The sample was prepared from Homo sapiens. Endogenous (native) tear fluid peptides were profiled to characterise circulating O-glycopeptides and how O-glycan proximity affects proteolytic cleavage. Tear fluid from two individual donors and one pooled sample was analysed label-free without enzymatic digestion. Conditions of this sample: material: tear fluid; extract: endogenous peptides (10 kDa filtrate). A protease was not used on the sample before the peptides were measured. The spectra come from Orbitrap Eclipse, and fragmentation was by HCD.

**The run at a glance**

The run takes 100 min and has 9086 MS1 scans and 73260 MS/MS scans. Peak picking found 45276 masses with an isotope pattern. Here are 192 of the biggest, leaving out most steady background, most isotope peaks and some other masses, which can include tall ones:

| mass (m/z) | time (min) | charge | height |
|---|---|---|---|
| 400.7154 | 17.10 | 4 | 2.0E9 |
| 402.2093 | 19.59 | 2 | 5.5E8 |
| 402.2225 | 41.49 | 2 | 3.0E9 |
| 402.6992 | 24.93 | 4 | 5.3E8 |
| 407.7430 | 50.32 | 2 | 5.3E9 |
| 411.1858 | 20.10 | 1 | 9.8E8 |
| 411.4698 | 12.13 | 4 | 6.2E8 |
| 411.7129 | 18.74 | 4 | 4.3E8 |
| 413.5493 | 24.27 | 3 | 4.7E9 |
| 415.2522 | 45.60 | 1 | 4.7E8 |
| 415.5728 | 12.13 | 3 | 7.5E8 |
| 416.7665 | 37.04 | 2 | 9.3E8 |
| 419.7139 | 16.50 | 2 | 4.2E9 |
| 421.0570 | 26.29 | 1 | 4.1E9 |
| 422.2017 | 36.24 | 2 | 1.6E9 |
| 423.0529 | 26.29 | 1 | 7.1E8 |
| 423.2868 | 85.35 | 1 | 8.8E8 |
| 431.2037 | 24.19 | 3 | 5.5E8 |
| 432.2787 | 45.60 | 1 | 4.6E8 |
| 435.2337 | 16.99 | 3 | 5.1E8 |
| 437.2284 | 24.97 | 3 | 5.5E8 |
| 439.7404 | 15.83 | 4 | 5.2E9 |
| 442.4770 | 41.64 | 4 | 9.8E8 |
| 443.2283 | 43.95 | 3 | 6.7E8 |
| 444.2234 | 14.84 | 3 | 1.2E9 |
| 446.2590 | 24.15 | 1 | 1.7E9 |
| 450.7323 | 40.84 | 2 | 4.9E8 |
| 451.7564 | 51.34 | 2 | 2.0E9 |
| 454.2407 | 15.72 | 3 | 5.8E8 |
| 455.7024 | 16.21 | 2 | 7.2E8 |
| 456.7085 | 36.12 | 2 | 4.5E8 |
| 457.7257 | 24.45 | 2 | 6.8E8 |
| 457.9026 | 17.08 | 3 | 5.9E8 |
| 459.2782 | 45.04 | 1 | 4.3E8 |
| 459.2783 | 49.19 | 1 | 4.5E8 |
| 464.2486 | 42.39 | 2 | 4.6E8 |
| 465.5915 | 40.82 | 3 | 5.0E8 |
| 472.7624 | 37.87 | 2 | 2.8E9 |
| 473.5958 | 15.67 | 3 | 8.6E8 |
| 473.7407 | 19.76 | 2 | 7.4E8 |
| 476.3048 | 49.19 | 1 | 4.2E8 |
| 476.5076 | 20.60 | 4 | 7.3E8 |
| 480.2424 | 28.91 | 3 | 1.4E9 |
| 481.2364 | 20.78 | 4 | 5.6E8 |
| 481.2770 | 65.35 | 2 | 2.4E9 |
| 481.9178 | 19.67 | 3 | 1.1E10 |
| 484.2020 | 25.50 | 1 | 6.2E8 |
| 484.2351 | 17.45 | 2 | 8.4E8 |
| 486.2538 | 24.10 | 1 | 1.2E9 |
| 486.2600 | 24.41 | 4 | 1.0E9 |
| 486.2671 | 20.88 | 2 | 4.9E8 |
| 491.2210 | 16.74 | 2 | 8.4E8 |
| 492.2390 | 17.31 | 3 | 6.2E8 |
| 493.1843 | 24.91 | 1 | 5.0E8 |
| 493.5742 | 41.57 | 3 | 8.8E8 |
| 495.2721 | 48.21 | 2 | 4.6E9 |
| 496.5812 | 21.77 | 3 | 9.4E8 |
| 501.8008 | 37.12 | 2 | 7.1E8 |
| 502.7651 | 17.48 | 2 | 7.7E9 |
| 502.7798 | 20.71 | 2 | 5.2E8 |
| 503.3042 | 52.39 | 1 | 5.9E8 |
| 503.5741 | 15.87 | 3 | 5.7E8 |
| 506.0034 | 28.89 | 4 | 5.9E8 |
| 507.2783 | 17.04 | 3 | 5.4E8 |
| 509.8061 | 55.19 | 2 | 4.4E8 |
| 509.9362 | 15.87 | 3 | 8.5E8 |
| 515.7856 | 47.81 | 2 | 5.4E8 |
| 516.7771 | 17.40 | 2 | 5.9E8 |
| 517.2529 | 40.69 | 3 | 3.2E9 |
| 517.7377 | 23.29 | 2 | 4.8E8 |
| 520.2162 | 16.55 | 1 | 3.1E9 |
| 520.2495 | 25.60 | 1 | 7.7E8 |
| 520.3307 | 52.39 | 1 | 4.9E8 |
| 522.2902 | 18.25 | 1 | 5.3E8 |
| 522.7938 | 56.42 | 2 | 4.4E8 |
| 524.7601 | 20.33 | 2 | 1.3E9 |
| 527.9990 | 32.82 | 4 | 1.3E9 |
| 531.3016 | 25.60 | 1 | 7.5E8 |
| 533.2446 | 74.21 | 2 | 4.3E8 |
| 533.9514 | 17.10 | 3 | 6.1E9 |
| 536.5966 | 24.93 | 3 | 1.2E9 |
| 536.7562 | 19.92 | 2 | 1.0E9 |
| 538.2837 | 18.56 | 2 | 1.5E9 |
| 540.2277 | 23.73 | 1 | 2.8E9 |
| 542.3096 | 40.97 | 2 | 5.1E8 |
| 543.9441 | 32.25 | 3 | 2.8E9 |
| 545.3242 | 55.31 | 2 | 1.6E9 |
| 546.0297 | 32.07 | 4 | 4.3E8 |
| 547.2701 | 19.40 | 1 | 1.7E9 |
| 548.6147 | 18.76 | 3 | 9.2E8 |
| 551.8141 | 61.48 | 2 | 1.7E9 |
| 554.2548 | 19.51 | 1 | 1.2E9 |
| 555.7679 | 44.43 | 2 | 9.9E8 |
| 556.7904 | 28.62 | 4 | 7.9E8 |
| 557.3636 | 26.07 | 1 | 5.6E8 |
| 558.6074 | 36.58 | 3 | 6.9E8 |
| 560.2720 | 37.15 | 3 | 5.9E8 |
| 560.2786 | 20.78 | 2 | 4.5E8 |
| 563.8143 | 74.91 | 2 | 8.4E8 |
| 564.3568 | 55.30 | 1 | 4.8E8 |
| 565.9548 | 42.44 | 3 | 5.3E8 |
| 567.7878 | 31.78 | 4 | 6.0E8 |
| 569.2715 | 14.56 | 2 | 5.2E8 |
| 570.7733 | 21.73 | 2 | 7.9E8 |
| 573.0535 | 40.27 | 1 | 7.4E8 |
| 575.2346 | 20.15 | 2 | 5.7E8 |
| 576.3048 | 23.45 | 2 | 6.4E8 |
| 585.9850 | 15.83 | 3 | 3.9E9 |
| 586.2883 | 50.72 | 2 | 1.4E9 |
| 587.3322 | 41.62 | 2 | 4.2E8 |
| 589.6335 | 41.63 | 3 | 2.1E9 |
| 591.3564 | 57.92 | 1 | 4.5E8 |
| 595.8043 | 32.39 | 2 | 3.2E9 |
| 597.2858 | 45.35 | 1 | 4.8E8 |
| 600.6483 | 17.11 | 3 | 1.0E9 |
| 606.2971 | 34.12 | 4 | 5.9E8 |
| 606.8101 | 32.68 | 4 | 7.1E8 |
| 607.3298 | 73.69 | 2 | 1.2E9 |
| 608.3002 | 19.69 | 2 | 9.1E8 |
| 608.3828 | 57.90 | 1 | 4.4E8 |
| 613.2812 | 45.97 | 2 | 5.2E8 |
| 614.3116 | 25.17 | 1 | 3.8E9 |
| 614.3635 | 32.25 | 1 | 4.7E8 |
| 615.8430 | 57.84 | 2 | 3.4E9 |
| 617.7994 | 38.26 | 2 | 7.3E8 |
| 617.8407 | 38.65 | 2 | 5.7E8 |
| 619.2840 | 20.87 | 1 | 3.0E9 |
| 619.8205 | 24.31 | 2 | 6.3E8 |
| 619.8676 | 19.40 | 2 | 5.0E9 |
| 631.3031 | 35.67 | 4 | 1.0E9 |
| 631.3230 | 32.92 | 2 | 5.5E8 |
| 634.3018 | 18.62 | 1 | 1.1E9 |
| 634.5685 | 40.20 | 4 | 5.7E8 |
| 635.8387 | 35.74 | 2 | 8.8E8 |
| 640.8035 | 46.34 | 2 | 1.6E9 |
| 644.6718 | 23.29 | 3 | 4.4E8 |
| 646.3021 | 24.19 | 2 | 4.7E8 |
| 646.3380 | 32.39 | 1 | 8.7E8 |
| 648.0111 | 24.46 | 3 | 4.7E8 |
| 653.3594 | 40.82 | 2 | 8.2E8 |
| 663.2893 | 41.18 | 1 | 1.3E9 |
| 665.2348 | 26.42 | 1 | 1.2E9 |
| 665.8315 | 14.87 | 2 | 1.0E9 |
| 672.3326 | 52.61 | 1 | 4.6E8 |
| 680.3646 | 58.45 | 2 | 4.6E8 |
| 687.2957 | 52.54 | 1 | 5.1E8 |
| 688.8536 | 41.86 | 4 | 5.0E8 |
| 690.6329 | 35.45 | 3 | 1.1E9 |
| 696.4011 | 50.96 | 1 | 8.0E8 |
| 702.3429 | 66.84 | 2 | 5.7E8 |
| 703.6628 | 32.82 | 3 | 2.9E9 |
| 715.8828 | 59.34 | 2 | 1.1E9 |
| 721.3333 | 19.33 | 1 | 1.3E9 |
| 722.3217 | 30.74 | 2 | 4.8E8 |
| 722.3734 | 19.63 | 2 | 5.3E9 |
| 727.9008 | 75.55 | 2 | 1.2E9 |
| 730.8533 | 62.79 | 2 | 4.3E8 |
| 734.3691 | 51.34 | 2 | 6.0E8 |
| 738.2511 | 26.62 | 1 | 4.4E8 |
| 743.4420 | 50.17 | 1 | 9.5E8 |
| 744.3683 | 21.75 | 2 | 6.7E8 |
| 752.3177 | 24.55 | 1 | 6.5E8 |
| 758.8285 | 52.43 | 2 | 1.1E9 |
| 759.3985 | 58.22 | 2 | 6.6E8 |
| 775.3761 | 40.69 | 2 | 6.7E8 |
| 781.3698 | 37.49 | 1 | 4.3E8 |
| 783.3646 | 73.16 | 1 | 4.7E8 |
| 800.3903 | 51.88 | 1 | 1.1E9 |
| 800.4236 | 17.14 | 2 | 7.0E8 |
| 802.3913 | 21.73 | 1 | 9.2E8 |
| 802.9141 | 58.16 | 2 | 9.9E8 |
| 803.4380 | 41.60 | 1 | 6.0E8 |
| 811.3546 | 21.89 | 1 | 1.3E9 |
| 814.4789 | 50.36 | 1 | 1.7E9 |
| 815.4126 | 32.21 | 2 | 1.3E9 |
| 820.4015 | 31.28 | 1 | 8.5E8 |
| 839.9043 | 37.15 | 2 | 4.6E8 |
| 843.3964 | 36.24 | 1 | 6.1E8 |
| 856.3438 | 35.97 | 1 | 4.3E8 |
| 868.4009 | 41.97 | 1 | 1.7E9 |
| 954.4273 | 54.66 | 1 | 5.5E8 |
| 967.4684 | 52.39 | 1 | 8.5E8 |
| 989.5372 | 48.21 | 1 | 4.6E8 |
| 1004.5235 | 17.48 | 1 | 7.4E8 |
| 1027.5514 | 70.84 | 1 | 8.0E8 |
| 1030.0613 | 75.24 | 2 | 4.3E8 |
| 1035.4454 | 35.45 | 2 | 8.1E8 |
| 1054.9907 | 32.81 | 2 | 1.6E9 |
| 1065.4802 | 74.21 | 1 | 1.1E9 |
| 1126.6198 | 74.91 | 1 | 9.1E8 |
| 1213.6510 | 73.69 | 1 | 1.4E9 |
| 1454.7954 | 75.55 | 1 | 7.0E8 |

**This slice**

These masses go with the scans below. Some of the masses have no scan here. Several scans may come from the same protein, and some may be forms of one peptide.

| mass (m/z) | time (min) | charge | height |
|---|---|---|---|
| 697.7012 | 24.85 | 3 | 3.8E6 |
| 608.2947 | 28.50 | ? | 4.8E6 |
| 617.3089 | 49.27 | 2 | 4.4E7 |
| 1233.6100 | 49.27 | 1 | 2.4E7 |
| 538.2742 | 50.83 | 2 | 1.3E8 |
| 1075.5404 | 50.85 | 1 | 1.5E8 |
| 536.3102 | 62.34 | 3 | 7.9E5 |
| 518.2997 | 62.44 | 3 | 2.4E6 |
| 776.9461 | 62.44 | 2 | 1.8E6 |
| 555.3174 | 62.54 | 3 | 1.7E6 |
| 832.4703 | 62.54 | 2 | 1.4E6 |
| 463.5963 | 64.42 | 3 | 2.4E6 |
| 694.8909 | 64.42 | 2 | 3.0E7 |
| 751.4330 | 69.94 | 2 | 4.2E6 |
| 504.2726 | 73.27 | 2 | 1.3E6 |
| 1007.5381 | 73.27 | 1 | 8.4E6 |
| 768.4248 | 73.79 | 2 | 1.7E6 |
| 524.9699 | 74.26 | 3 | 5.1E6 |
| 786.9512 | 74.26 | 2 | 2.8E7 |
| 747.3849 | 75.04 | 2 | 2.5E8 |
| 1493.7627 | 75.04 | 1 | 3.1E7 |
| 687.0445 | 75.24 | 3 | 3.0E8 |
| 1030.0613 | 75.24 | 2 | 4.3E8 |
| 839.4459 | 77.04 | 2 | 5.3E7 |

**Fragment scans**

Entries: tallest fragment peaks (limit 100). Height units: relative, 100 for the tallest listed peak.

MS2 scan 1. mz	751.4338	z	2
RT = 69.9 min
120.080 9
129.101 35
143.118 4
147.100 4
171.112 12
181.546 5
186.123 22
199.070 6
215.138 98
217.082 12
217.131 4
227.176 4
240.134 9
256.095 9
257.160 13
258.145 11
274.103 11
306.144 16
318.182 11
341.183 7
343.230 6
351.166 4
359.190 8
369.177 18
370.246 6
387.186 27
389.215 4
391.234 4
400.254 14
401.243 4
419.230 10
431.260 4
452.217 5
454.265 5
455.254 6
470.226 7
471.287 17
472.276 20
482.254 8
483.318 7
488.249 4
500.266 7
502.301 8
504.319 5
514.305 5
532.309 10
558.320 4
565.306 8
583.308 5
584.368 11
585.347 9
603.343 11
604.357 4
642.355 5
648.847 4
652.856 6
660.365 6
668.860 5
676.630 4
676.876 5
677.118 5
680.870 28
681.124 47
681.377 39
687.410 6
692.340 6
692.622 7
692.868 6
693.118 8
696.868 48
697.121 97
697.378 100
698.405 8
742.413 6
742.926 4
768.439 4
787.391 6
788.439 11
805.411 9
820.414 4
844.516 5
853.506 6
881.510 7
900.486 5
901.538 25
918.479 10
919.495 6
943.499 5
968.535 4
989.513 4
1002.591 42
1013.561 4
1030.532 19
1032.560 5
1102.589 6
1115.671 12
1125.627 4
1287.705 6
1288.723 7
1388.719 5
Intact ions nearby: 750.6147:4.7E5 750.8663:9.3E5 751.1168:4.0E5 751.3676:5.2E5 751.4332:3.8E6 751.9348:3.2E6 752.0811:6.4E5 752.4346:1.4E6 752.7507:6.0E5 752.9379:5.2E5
Peptide call: LGSEITGFLLAGKPV
Chance of being right: 0.99
Runners-up: none
Source protein: Secretoglobin family 1D member 1 (SCGB1D1, O95968)
Matched peaks:
m/z 120.080: F immonium
m/z 143.118: a2
m/z 171.112: b2
m/z 215.138: y2
m/z 240.134: b3-18
m/z 257.160: internal AGK
m/z 258.145: b3
m/z 274.103: internal GSE
m/z 306.144: internal TGF
m/z 343.230: y3
m/z 359.190: a4
m/z 369.177: b4-18
m/z 387.186: b4
m/z 400.254: y4
m/z 431.260: internal GFLL
m/z 454.265: y5-17
m/z 471.287: y5
m/z 482.254: b5-18
m/z 500.266: b5
m/z 583.308: b6-18
m/z 584.368: y6
m/z 742.413: precursor-18(2+)
m/z 742.926: precursor-17(2+)
m/z 787.391: b8-18
m/z 805.411: b8
m/z 844.516: y8
m/z 900.486: b9-18
m/z 901.538: y9
m/z 918.479: b9
m/z 1002.591: y10
m/z 1013.561: b10-18
m/z 1102.589: b11
m/z 1115.671: y11
m/z 1287.705: b13

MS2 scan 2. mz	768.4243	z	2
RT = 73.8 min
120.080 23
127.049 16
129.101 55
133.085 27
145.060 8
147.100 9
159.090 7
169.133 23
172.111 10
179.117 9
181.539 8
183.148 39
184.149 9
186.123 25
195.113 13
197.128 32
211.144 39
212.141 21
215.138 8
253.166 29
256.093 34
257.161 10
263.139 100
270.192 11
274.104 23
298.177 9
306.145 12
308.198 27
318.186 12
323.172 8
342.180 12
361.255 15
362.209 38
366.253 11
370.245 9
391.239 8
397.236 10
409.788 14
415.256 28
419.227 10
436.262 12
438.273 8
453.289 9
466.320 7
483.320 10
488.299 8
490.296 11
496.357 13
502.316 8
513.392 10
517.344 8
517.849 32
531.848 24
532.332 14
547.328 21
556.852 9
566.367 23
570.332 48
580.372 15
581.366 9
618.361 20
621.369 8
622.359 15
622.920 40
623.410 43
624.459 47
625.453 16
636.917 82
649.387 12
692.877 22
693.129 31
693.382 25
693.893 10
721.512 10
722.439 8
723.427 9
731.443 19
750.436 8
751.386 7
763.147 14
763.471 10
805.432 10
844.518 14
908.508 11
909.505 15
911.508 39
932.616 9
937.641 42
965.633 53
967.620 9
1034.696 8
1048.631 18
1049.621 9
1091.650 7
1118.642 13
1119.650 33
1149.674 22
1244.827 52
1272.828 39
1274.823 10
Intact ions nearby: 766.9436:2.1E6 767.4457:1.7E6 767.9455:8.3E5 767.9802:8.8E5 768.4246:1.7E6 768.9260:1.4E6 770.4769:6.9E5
Peptide call: GSEITGFLLAGKPVF
Chance of being right: 0.90
Runners-up: none
Source protein: Secretoglobin family 1D member 1 (SCGB1D1, O95968)
Matched peaks:
m/z 120.080: F immonium
m/z 127.049: b2-18
m/z 145.060: b2
m/z 256.093: b3-18
m/z 274.104: b3
m/z 362.209: y3
m/z 490.296: y4
m/z 547.328: y5
m/z 618.361: y6
m/z 731.443: y7
m/z 844.518: y8
m/z 1048.631: y10
m/z 1149.674: y11
Likely co-fragmented peptide: IRILKPPFPPIPF [z=2] - y2 263.139, b2 270.192, b4 496.357, y5 570.332, b5 624.459, b6 721.512, y8 911.508, b8 965.633, b11 1272.828

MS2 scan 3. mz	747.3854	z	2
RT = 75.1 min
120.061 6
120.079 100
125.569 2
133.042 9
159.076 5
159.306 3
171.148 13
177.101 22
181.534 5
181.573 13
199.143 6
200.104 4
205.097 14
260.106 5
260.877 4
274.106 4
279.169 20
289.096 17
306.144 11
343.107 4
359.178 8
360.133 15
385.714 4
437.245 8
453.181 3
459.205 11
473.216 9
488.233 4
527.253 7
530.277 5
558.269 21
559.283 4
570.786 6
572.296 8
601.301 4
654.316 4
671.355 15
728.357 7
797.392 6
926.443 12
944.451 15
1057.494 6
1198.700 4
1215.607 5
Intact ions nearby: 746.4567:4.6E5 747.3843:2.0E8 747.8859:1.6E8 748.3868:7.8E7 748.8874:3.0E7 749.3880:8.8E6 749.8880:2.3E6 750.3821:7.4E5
Peptide call: VVC[Carbamidomethyl]QALGSEITGFL
Chance of being right: 0.99
Runners-up: none
Source protein: Secretoglobin family 1D member 1 (SCGB1D1, O95968)
Matched peaks:
m/z 120.079: F immonium
m/z 133.042: C(cam) immonium
m/z 159.076: internal TG
m/z 171.148: a2
m/z 177.101: internal GF-28
m/z 199.143: b2
m/z 200.104: internal QA
m/z 205.097: internal GF
m/z 260.106: internal VC[Carbamidomethyl]
m/z 279.169: y2
m/z 289.096: internal C[Carbamidomethyl]Q
m/z 306.144: internal TGF
m/z 359.178: b3
m/z 360.133: internal C[Carbamidomethyl]QA
m/z 437.245: y4
m/z 459.205: internal VC[Carbamidomethyl]QA
m/z 473.216: internal C[Carbamidomethyl]QAL
m/z 530.277: a5
m/z 558.269: b5
m/z 654.316: b6-17
m/z 671.355: b6
m/z 797.392: b8-18
m/z 926.443: b9-18
m/z 944.451: b9
m/z 1215.607: b12

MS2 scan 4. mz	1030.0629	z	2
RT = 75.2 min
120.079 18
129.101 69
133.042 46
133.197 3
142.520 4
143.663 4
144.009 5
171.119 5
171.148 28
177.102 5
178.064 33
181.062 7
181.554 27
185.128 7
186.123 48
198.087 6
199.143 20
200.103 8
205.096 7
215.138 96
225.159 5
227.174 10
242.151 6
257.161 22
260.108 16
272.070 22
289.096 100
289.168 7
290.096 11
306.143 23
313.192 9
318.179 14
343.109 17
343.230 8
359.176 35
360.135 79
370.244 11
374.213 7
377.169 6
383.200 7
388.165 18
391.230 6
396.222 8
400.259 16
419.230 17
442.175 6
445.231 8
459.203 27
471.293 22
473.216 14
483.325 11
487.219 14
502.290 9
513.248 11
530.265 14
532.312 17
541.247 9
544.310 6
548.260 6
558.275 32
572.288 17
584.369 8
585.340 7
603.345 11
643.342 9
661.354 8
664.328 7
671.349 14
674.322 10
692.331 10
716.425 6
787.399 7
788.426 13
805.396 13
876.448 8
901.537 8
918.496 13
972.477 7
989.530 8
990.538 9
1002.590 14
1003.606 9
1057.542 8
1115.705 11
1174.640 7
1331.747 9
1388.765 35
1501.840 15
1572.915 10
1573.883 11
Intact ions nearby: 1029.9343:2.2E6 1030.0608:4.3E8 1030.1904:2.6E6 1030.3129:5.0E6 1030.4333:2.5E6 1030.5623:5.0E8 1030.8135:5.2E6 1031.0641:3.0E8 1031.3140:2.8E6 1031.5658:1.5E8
Relative to scan 1, the neutral mass is about 557.26 Da heavier. Recurring here: scan 1's y2, y3, y4, y5, y6, y9 and y10. Shifted by that mass: that scan's b5 to 1057.542 (b10 here).
Peptide call: VVC[Carbamidomethyl]QALGSEITGFLLAGKPV
Chance of being right: 0.99
Runners-up: none
Source protein: Secretoglobin family 1D member 1 (SCGB1D1, O95968)
Matched peaks:
m/z 120.079: F immonium
m/z 133.042: C(cam) immonium
m/z 171.148: a2
m/z 199.143: b2
m/z 215.138: y2
m/z 257.161: internal AGK
m/z 306.143: internal TGF
m/z 318.179: internal GFL
m/z 343.230: y3
m/z 359.176: b3
m/z 370.244: internal LAGK
m/z 388.165: internal VC[Carbamidomethyl]Q
m/z 400.259: y4
m/z 459.203: internal VC[Carbamidomethyl]QA
m/z 471.293: y5
m/z 473.216: internal C[Carbamidomethyl]QAL
m/z 541.247: b5-17
m/z 558.275: b5
m/z 584.369: y6
m/z 671.349: b6
m/z 901.537: y9
m/z 1002.590: y10
m/z 1057.542: b10
m/z 1331.747: y13
m/z 1388.765: y14
m/z 1501.840: y15
m/z 1572.915: y16

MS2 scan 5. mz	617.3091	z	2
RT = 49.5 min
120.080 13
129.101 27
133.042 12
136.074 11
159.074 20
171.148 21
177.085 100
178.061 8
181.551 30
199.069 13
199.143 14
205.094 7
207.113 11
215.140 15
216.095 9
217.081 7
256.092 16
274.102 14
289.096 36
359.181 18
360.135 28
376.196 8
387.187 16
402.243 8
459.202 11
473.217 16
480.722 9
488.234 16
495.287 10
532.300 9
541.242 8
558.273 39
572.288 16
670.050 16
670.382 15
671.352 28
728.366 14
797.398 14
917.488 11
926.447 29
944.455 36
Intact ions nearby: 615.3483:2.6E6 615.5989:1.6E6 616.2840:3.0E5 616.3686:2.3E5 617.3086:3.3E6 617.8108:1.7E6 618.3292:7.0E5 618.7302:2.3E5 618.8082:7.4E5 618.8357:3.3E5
Compared with scan 3, the neutral mass is about 260.15 Da lighter. The peaks in common include that scan's b2, b3, b5, b6 and b9.
Peptide call: VVC[Carbamidomethyl]QALGSEITG
Chance of being right: 0.99
Runners-up: none
Source protein: Secretoglobin family 1D member 1 (SCGB1D1, O95968)
Matched peaks:
m/z 133.042: C(cam) immonium
m/z 159.074: y2-18
m/z 171.148: a2
m/z 177.085: y2
m/z 199.069: internal SE-18
m/z 199.143: b2
m/z 215.140: internal IT
m/z 217.081: internal SE
m/z 256.092: internal GSE-18
m/z 274.102: internal GSE
m/z 289.096: internal C[Carbamidomethyl]Q
m/z 359.181: b3
m/z 360.135: internal C[Carbamidomethyl]QA
m/z 387.187: internal LGSE
m/z 459.202: internal VC[Carbamidomethyl]QA
m/z 473.217: internal C[Carbamidomethyl]QAL
m/z 488.234: y5-18
m/z 541.242: b5-17
m/z 558.273: b5
m/z 671.352: b6
m/z 728.366: b7
m/z 797.398: b8-18
m/z 926.447: b9-18
m/z 944.455: b9

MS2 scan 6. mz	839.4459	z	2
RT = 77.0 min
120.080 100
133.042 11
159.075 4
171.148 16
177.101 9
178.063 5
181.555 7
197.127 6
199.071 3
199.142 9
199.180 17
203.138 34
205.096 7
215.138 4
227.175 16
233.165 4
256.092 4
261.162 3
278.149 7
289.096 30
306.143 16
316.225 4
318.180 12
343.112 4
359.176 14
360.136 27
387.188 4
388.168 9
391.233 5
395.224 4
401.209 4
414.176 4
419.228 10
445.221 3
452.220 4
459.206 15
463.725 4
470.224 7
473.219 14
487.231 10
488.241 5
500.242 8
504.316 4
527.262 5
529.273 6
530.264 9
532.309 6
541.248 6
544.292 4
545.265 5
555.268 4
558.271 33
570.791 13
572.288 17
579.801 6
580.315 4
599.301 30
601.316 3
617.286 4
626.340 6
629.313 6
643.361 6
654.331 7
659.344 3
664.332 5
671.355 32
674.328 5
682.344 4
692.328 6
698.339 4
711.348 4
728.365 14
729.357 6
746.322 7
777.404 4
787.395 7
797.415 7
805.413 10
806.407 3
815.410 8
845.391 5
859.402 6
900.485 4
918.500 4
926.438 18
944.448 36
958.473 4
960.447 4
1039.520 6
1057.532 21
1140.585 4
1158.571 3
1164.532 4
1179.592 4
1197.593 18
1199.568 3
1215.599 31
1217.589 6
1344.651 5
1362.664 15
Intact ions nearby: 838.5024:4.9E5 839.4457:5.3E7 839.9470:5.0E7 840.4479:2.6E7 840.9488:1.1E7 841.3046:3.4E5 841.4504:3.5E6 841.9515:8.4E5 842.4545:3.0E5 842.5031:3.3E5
Compared with scan 3, this peptide measures about 184.12 Da heavier. The peaks in common include scan 3's b2, b3, b5, b6, b9 and b12.
Peptide call: VVC[Carbamidomethyl]QALGSEITGFLLA
Chance of being right: 0.99
Runners-up: none
Source protein: Secretoglobin family 1D member 1 (SCGB1D1, O95968)
Matched peaks:
m/z 120.080: F immonium
m/z 133.042: C(cam) immonium
m/z 159.075: internal TG
m/z 171.148: a2
m/z 177.101: internal GF-28
m/z 197.127: internal IT-18
m/z 199.142: b2
m/z 199.180: internal LL-28
m/z 203.138: y2
m/z 205.096: internal GF
m/z 215.138: internal IT
m/z 227.175: internal LL
m/z 289.096: internal C[Carbamidomethyl]Q
m/z 306.143: internal TGF
m/z 316.225: y3
m/z 318.180: internal GFL
m/z 359.176: b3
m/z 387.188: internal LGSE
m/z 419.228: internal ITGF
m/z 473.219: internal C[Carbamidomethyl]QAL
m/z 487.231: b4
m/z 541.248: b5-17
m/z 558.271: b5
m/z 643.361: a6
m/z 654.331: b6-17
m/z 671.355: b6
m/z 711.348: b7-17
m/z 728.365: b7
m/z 815.410: b8
m/z 926.438: b9-18
m/z 944.448: b9
m/z 1039.520: b10-18
m/z 1057.532: b10
m/z 1140.585: b11-18
m/z 1158.571: b11
m/z 1197.593: b12-18
m/z 1215.599: b12
m/z 1344.651: b13-18
m/z 1362.664: b13

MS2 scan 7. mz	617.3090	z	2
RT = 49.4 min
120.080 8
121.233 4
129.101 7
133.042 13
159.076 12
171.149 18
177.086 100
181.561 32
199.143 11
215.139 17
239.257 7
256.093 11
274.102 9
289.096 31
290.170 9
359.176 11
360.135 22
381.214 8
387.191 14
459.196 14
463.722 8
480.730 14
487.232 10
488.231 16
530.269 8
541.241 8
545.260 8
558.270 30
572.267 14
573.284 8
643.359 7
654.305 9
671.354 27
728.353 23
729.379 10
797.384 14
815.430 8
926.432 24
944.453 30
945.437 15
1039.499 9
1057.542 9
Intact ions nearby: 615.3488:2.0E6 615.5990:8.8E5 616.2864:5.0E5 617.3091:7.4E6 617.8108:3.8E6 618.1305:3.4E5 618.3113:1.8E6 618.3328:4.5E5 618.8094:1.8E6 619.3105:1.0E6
The same precursor as scan 5 and at about the same time. The peaks in common include that scan's b2, b3, b5, b6, b9 and y2.
Peptide call: VVC[Carbamidomethyl]QALGSEITG
Chance of being right: 0.99
Runners-up: none
Source protein: Secretoglobin family 1D member 1 (SCGB1D1, O95968)
Matched peaks:
m/z 133.042: C(cam) immonium
m/z 159.076: y2-18
m/z 171.149: a2
m/z 177.086: y2
m/z 199.143: b2
m/z 215.139: internal IT
m/z 256.093: internal GSE-18
m/z 274.102: internal GSE
m/z 289.096: internal C[Carbamidomethyl]Q
m/z 290.170: y3
m/z 359.176: b3
m/z 360.135: internal C[Carbamidomethyl]QA
m/z 487.232: b4
m/z 488.231: y5-18
m/z 541.241: b5-17
m/z 545.260: y6-18
m/z 558.270: b5
m/z 643.359: a6
m/z 671.354: b6
m/z 729.379: y8-18
m/z 797.384: b8-18
m/z 926.432: b9-18
m/z 944.453: b9
m/z 1057.542: b10

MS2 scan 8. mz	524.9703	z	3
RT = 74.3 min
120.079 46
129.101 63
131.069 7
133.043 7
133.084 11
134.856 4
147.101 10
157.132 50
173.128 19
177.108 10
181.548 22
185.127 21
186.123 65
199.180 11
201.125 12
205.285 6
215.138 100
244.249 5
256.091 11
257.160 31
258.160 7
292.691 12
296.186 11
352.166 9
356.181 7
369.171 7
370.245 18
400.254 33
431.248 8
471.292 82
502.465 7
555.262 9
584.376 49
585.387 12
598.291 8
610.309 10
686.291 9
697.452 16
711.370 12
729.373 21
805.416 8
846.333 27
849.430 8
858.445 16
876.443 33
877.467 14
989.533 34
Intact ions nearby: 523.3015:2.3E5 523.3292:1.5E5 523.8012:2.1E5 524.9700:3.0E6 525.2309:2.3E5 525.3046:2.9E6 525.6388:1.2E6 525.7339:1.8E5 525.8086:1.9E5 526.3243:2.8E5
Compared with scan 1, this peptide measures about 71.04 Da heavier. Recurring here: that scan's y2, y4, y5 and y6. Moved by the same mass: scan 1's b8 to 876.443 (b9 here), b9 to 989.533 (b10 here).
Peptide call: ALGSEITGFLLAGKPV
Chance of being right: 0.90
Runners-up: none
Source protein: Secretoglobin family 1D member 1 (SCGB1D1, O95968)
Matched peaks:
m/z 120.079: F immonium
m/z 157.132: a2
m/z 185.127: b2
m/z 186.123: internal GK
m/z 215.138: y2
m/z 257.160: internal AGK
m/z 292.691: y6(2+)
m/z 370.245: internal LAGK
m/z 400.254: y4
m/z 471.292: y5
m/z 584.376: y6
m/z 697.452: y7
m/z 711.370: b8-18
m/z 729.373: b8
m/z 858.445: b9-18
m/z 876.443: b9
m/z 989.533: b10

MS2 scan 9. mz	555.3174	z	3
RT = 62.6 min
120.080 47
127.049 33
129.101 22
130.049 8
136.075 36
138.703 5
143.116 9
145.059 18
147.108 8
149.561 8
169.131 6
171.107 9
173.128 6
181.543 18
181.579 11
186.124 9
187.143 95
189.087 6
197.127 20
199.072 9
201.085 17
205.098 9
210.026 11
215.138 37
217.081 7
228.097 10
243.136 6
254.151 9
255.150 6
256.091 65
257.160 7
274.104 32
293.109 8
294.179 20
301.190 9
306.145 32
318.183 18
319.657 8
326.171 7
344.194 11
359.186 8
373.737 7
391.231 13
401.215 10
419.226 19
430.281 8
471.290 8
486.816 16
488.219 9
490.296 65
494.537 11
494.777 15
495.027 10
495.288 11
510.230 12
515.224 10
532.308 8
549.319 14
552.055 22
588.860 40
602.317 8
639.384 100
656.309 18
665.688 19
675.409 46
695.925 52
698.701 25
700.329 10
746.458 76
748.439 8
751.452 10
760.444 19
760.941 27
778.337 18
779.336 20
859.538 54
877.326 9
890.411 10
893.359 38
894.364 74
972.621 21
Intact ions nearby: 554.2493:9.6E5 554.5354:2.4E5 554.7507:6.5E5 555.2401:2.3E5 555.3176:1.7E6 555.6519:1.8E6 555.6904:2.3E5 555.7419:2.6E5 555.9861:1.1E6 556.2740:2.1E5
Relative to scan 2, the neutral mass is about 128.10 Da heavier. Shared peaks include that scan's b2 and b3. Moved by the same mass: scan 2's y3 to 490.296 (y4 here), y5 to 675.409 (y6 here), y6 to 746.458 (y7 here), y7 to 859.538 (y8 here), y8 to 972.621 (y9 here).
Peptide call: GSEITGFLLAGKPVFK
Chance of being right: 0.99
Runners-up: none
Source protein: Secretoglobin family 1D member 1 (SCGB1D1, O95968)
Matched peaks:
m/z 120.080: F immonium
m/z 127.049: b2-18
m/z 129.101: y1-18
m/z 145.059: b2
m/z 186.124: internal GK
m/z 187.143: internal IT-28
m/z 189.087: internal SE-28
m/z 197.127: y3(2+)
m/z 199.072: internal SE-18
m/z 205.098: internal GF
m/z 215.138: internal IT
m/z 217.081: internal SE
m/z 243.136: internal EI
m/z 256.091: b3-18
m/z 257.160: internal AGK
m/z 274.104: b3
m/z 294.179: y2
m/z 301.190: y5-17(2+)
m/z 306.145: internal TGF
m/z 318.183: internal GFL
m/z 344.194: internal PVF
m/z 373.737: y7(2+)
m/z 419.226: internal ITGF
m/z 430.281: y8(2+)
m/z 486.816: y9(2+)
m/z 490.296: y4
m/z 549.319: precursor-18(3+)
m/z 588.860: y11(2+)
m/z 639.384: y12(2+)
m/z 675.409: y6
m/z 695.925: y13(2+)
m/z 746.458: y7
m/z 751.452: y14-18(2+)
m/z 760.444: y14(2+)
m/z 760.941: y14(2+) iso1
m/z 859.538: y8
m/z 972.621: y9

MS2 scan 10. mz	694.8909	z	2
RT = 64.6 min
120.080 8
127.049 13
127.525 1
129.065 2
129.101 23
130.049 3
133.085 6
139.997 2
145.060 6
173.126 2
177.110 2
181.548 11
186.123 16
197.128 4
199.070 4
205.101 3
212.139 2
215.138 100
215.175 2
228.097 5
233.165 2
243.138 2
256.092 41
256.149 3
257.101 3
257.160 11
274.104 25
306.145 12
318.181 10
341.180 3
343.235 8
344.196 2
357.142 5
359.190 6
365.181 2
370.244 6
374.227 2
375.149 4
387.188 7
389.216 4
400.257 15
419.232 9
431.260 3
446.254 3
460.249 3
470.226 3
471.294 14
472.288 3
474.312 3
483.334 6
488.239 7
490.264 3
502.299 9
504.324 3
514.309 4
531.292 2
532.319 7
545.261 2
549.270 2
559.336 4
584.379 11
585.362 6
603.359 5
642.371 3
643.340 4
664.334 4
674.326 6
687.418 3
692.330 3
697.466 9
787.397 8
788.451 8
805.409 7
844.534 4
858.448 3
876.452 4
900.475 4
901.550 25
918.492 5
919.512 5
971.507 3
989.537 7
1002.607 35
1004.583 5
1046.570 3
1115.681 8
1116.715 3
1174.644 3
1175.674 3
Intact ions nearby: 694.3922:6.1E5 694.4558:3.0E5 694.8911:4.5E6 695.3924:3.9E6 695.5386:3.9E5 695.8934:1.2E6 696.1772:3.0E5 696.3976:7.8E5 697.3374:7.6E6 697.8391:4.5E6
Relative to scan 1, this peptide measures about 113.09 Da lighter. Recurring here: that scan's y3, y4, y5, y6, y8, y9, y10 and y11. Shifted by that mass: that scan's b3 to 145.060 (b2 here), b4 to 274.104 (b3 here), b5 to 387.188 (b4 here), b8 to 692.330 (b7 here), b9 to 805.409 (b8 here).
Peptide call: GSEITGFLLAGKPV
Chance of being right: 0.99
Runners-up: none
Source protein: Secretoglobin family 1D member 1 (SCGB1D1, O95968)
Matched peaks:
m/z 120.080: F immonium
m/z 127.049: b2-18
m/z 129.065: internal AG
m/z 145.060: b2
m/z 186.123: internal GK
m/z 197.128: y2-18
m/z 215.138: y2
m/z 256.092: b3-18
m/z 257.160: internal AGK
m/z 274.104: b3
m/z 306.145: internal TGF
m/z 318.181: internal GFL
m/z 343.235: y3
m/z 370.244: internal LAGK
m/z 387.188: b4
m/z 400.257: y4
m/z 419.232: internal ITGF
m/z 470.226: b5-18
m/z 471.294: y5
m/z 488.239: b5
m/z 545.261: b6
m/z 584.379: y6
m/z 664.334: a7
m/z 674.326: b7-18
m/z 692.330: b7
m/z 697.466: y7
m/z 787.397: b8-18
m/z 805.409: b8
m/z 844.534: y8
m/z 900.475: b9-18
m/z 901.550: y9
m/z 918.492: b9
m/z 971.507: b10-18
m/z 989.537: b10
m/z 1002.607: y10
m/z 1046.570: b11
m/z 1115.681: y11
m/z 1174.644: b12

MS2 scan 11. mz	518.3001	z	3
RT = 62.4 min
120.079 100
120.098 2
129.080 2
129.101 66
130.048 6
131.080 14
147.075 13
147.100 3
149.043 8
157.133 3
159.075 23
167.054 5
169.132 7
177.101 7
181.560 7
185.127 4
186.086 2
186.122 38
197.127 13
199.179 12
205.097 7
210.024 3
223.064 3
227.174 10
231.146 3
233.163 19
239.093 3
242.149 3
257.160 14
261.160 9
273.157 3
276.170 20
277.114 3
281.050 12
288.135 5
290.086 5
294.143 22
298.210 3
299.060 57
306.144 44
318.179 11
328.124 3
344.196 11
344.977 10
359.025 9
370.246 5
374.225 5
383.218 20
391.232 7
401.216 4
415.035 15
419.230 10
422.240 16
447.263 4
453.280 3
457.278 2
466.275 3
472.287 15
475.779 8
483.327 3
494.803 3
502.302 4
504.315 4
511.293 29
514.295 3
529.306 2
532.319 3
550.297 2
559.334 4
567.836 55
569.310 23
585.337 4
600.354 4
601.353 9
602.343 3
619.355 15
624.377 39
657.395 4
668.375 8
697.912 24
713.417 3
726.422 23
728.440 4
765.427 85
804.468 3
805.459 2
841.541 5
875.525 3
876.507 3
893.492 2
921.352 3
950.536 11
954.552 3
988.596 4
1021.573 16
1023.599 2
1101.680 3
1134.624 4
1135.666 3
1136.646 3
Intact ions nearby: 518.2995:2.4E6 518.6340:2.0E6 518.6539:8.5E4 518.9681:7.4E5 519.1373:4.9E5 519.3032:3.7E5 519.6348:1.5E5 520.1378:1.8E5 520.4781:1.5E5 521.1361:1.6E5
Peptide call: TGFLLAGKPVFKFQ
Chance of being right: 0.99
Runners-up: none
Source protein: Secretoglobin family 1D member 1 (SCGB1D1, O95968)
Matched peaks:
m/z 120.079: F immonium
m/z 130.048: y1-17
m/z 131.080: a2
m/z 147.075: y1
m/z 157.133: internal LA-28
m/z 159.075: b2
m/z 169.132: internal PV-28
m/z 177.101: internal GF-28
m/z 185.127: internal LA
m/z 186.122: internal GK
m/z 197.127: internal PV
m/z 199.179: internal LL-28
m/z 205.097: internal GF
m/z 227.174: internal LL
m/z 233.163: internal FL-28
m/z 242.149: internal LAG
m/z 257.160: internal AGK
m/z 261.160: internal FL
m/z 276.170: internal FK
m/z 277.114: y2-17
m/z 288.135: b3-18
m/z 294.143: y2
m/z 298.210: internal LLA
m/z 306.144: b3
m/z 318.179: internal GFL
m/z 344.196: internal PVF
m/z 370.246: internal LAGK
m/z 383.218: y6(2+)
m/z 391.232: a4
m/z 401.216: b4-18
m/z 419.230: b4
m/z 422.240: y3
m/z 447.263: y7(2+)
m/z 472.287: internal KPVF
m/z 475.779: y8(2+)
m/z 504.315: a5
m/z 511.293: y9(2+)
m/z 514.295: b5-18
m/z 532.319: b5
m/z 567.836: y10(2+)
m/z 569.310: y4
m/z 585.337: b6-18
m/z 619.355: internal PVFKF
m/z 624.377: y11(2+)
m/z 668.375: y5
m/z 697.912: y12(2+)
m/z 726.422: y13(2+)
m/z 765.427: y6
m/z 876.507: y7-17
m/z 950.536: y8
m/z 1021.573: y9

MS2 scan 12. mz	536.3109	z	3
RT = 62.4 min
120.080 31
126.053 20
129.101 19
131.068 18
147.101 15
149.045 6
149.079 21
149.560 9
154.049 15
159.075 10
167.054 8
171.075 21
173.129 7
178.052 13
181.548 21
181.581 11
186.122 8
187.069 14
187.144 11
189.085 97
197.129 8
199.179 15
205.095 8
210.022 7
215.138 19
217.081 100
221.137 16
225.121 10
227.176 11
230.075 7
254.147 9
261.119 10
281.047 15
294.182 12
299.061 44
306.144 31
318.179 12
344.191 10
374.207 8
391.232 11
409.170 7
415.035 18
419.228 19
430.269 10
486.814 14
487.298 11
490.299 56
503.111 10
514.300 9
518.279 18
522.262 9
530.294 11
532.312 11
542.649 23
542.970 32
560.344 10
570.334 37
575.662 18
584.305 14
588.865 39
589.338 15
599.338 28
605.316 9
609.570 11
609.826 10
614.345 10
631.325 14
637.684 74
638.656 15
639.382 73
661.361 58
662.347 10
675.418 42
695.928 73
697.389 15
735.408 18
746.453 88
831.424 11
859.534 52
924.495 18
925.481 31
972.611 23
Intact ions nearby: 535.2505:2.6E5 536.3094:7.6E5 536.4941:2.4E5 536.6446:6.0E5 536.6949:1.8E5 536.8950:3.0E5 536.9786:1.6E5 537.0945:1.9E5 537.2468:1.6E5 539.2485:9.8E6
Relative to scan 9, the neutral mass is about 57.02 Da lighter. Shared peaks include scan 9's y6, y7, y8, y9, y9(2+), y11(2+), y12(2+) and y13(2+). Shifted by that mass: scan 9's b3 to 217.081 (b2 here).
Peptide call: SEITGFLLAGKPVFK
Chance of being right: 0.99
Runners-up: none
Source protein: Secretoglobin family 1D member 1 (SCGB1D1, O95968)
Matched peaks:
m/z 120.080: F immonium
m/z 129.101: y1-18
m/z 159.075: internal TG
m/z 186.122: internal GK
m/z 187.144: internal IT-28
m/z 189.085: a2
m/z 197.129: y3(2+)
m/z 199.179: internal LL-28
m/z 205.095: internal GF
m/z 215.138: internal IT
m/z 217.081: b2
m/z 227.176: internal LL
m/z 294.182: y2
m/z 306.144: internal TGF
m/z 318.179: internal GFL
m/z 419.228: internal ITGF
m/z 430.269: y8(2+)
m/z 486.814: y9(2+)
m/z 490.299: y4
m/z 560.344: y10(2+)
m/z 588.865: y11(2+)
m/z 599.338: b12-17(2+)
m/z 639.382: y12(2+)
m/z 675.418: y6
m/z 695.928: y13(2+)
m/z 746.453: y7
m/z 859.534: y8
m/z 972.611: y9

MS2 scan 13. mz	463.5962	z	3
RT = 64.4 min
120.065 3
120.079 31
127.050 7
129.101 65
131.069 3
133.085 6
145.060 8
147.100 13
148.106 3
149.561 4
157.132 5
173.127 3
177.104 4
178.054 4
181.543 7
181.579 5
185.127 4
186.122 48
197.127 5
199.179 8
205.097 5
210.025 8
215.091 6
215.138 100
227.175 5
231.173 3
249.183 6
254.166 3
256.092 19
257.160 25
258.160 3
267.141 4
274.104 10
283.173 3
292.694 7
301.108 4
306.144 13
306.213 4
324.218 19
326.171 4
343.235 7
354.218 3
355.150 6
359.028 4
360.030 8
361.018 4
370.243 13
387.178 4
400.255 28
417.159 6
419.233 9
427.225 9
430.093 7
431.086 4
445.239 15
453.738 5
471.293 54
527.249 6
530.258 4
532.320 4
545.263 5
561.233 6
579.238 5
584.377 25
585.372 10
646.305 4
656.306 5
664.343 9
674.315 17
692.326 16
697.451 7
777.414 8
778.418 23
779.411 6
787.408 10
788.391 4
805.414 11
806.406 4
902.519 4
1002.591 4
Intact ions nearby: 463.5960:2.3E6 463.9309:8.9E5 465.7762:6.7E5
The same neutral mass as scan 10, in a different charge state and at about the same time. Recurring here: scan 10's b8, y2, y3, y4, y5, y6, y7 and y10.
Peptide call: GSEITGFLLAGKPV
Chance of being right: 0.99
Runners-up: none
Source protein: Secretoglobin family 1D member 1 (SCGB1D1, O95968)
Matched peaks:
m/z 120.079: F immonium
m/z 127.050: b2-18
m/z 145.060: b2
m/z 177.104: internal GF-28
m/z 185.127: internal LA
m/z 186.122: internal GK
m/z 197.127: y2-18
m/z 199.179: internal LL-28
m/z 205.097: internal GF
m/z 215.138: y2
m/z 227.175: internal LL
m/z 256.092: b3-18
m/z 257.160: internal AGK
m/z 274.104: b3
m/z 292.694: y6(2+)
m/z 306.144: internal TGF
m/z 343.235: y3
m/z 370.243: internal LAGK
m/z 400.255: y4
m/z 471.293: y5
m/z 527.249: b6-18
m/z 545.263: b6
m/z 584.377: y6
m/z 674.315: b7-18
m/z 692.326: b7
m/z 697.451: y7
m/z 777.414: a8
m/z 787.408: b8-18
m/z 805.414: b8
m/z 1002.591: y10

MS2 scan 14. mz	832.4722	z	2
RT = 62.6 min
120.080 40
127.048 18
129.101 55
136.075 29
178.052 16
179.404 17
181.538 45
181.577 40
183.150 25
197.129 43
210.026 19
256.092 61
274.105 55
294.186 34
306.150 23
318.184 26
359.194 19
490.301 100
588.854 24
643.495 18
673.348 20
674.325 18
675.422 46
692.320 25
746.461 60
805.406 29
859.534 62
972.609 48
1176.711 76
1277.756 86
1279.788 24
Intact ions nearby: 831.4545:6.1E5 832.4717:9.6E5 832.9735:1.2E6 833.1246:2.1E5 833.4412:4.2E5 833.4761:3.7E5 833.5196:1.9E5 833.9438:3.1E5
Same neutral mass as scan 9, at another charge and at about the same time. The peaks in common include that scan's b3, y2, y4, y6, y7, y8, y9 and y11(2+).
Peptide call: GSEITGFLLAGKPVFK
Chance of being right: 0.99
Runners-up: none
Source protein: Secretoglobin family 1D member 1 (SCGB1D1, O95968)
Matched peaks:
m/z 120.080: F immonium
m/z 127.048: b2-18
m/z 129.101: y1-18
m/z 197.129: internal PV
m/z 256.092: b3-18
m/z 274.105: b3
m/z 294.186: y2
m/z 490.301: y4
m/z 588.854: y11(2+)
m/z 674.325: b7-18
m/z 675.422: y6
m/z 692.320: b7
m/z 746.461: y7
m/z 805.406: b8
m/z 859.534: y8
m/z 972.609: y9
m/z 1176.711: y11
m/z 1277.756: y12

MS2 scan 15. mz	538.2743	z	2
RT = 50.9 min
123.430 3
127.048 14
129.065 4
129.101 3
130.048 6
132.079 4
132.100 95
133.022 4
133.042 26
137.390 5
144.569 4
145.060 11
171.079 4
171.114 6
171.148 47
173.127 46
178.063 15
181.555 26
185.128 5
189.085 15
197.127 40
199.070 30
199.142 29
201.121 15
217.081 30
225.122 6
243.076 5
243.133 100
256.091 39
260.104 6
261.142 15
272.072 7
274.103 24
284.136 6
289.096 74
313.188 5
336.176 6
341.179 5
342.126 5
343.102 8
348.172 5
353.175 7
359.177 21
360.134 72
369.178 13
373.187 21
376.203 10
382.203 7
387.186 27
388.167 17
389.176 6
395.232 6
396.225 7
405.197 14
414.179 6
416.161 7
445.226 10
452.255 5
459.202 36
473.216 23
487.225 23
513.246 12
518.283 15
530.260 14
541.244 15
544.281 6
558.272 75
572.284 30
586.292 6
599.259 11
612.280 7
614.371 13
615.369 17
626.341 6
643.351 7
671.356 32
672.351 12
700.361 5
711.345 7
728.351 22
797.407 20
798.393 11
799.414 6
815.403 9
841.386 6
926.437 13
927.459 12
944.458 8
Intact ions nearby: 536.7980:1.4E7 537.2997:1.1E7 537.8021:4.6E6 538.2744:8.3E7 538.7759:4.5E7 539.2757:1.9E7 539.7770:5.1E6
Against scan 7, this peptide measures about 158.07 Da lighter. Shared peaks include that scan's b2, b3, b4, b5, b6 and b9. Moved by the same mass: that scan's y3 to 132.100 (y1 here).
Peptide call: VVC[Carbamidomethyl]QALGSEI
Chance of being right: 0.99
Runners-up: none
Source protein: Secretoglobin family 1D member 1 (SCGB1D1, O95968)
Matched peaks:
m/z 132.100: y1
m/z 133.042: C(cam) immonium
m/z 171.148: a2
m/z 199.142: b2
m/z 243.133: y2-18
m/z 256.091: internal GSE-18
m/z 261.142: y2
m/z 274.103: internal GSE
m/z 313.188: internal QAL
m/z 348.172: y3
m/z 359.177: b3
m/z 360.134: internal C[Carbamidomethyl]QA
m/z 387.186: y4-18
m/z 405.197: y4
m/z 459.202: internal VC[Carbamidomethyl]QA
m/z 473.216: internal C[Carbamidomethyl]QAL
m/z 487.225: b4
m/z 518.283: y5
m/z 541.244: b5-17
m/z 558.272: b5
m/z 671.356: b6
m/z 700.361: y7-17
m/z 711.345: b7-17
m/z 797.407: b8-18
m/z 798.393: b8-17
m/z 815.403: b8
m/z 926.437: b9-18
m/z 944.458: b9

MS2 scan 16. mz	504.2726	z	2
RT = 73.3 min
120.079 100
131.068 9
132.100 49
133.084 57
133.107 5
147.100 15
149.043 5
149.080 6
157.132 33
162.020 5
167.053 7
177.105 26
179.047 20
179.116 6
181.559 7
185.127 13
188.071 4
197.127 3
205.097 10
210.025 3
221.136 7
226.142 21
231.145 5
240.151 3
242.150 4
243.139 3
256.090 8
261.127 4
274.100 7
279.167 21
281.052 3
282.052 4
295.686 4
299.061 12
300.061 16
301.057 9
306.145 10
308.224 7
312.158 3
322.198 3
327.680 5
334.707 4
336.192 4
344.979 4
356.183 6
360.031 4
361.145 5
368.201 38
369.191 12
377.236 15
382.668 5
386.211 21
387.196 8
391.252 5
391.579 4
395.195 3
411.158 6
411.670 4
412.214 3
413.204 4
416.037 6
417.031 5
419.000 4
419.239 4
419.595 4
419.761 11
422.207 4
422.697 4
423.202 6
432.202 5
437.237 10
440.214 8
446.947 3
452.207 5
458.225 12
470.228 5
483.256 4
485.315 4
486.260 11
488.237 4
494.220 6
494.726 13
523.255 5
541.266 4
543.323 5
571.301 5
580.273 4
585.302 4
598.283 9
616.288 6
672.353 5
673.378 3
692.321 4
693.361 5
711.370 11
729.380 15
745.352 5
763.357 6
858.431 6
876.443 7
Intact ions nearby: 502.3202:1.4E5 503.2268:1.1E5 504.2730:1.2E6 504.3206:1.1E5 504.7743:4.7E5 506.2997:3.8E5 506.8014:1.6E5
Against scan 3, the neutral mass is about 486.23 Da lighter. Shared peaks include scan 3's y2 and y4. Moved by the same mass: that scan's b6 to 185.127 (b2 here), b9 to 458.225 (b5 here), b12 to 729.380 (b8 here).
Peptide call: ALGSEITGFL
Chance of being right: 0.99
Runners-up: none
Source protein: Secretoglobin family 1D member 1 (SCGB1D1, O95968)
Matched peaks:
m/z 120.079: F immonium
m/z 132.100: y1
m/z 157.132: a2
m/z 185.127: b2
m/z 242.150: b3
m/z 256.090: internal GSE-18
m/z 274.100: internal GSE
m/z 279.167: y2
m/z 306.145: internal TGF
m/z 336.192: y3
m/z 437.237: y4
m/z 440.214: b5-18
m/z 458.225: b5
m/z 571.301: b6
m/z 672.353: b7
m/z 711.370: b8-18
m/z 729.380: b8
m/z 858.431: b9-18
m/z 876.443: b9

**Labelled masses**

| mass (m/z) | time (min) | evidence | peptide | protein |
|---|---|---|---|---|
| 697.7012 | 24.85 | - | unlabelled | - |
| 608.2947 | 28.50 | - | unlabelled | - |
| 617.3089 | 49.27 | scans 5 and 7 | VVC[Carbamidomethyl]QALGSEITG | SCGB1D1 |
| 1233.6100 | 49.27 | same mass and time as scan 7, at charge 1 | VVC[Carbamidomethyl]QALGSEITG | SCGB1D1 |
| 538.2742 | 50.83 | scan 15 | VVC[Carbamidomethyl]QALGSEI | SCGB1D1 |
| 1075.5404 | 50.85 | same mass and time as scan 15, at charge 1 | VVC[Carbamidomethyl]QALGSEI | SCGB1D1 |
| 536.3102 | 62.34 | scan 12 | SEITGFLLAGKPVFK | SCGB1D1 |
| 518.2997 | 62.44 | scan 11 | TGFLLAGKPVFKFQ | SCGB1D1 |
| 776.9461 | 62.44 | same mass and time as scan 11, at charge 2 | TGFLLAGKPVFKFQ | SCGB1D1 |
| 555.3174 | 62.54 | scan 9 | GSEITGFLLAGKPVFK | SCGB1D1 |
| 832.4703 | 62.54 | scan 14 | GSEITGFLLAGKPVFK | SCGB1D1 |
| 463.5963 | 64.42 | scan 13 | GSEITGFLLAGKPV | SCGB1D1 |
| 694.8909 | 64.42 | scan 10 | GSEITGFLLAGKPV | SCGB1D1 |
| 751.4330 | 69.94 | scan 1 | LGSEITGFLLAGKPV | SCGB1D1 |
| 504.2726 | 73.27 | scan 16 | ALGSEITGFL | SCGB1D1 |
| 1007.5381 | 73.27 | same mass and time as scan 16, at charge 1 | ALGSEITGFL | SCGB1D1 |
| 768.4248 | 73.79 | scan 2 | GSEITGFLLAGKPVF | SCGB1D1 |
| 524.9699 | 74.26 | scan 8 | ALGSEITGFLLAGKPV | SCGB1D1 |
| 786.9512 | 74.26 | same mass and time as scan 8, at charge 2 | ALGSEITGFLLAGKPV | SCGB1D1 |
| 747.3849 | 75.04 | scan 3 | VVC[Carbamidomethyl]QALGSEITGFL | SCGB1D1 |
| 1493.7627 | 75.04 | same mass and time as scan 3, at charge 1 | VVC[Carbamidomethyl]QALGSEITGFL | SCGB1D1 |
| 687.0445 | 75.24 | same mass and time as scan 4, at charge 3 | VVC[Carbamidomethyl]QALGSEITGFLLAGKPV | SCGB1D1 |
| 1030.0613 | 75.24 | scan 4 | VVC[Carbamidomethyl]QALGSEITGFLLAGKPV | SCGB1D1 |
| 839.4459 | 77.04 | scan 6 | VVC[Carbamidomethyl]QALGSEITGFLLA | SCGB1D1 |

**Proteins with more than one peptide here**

- Scans 1, 2, 3, 4, 5, 6, 7, 8, 9, 10, 11, 12, 13, 14, 15 and 16: 13 peptides of Secretoglobin family 1D member 1 (SCGB1D1, O95968). These scans cover residues 22-45 of its 90 residues.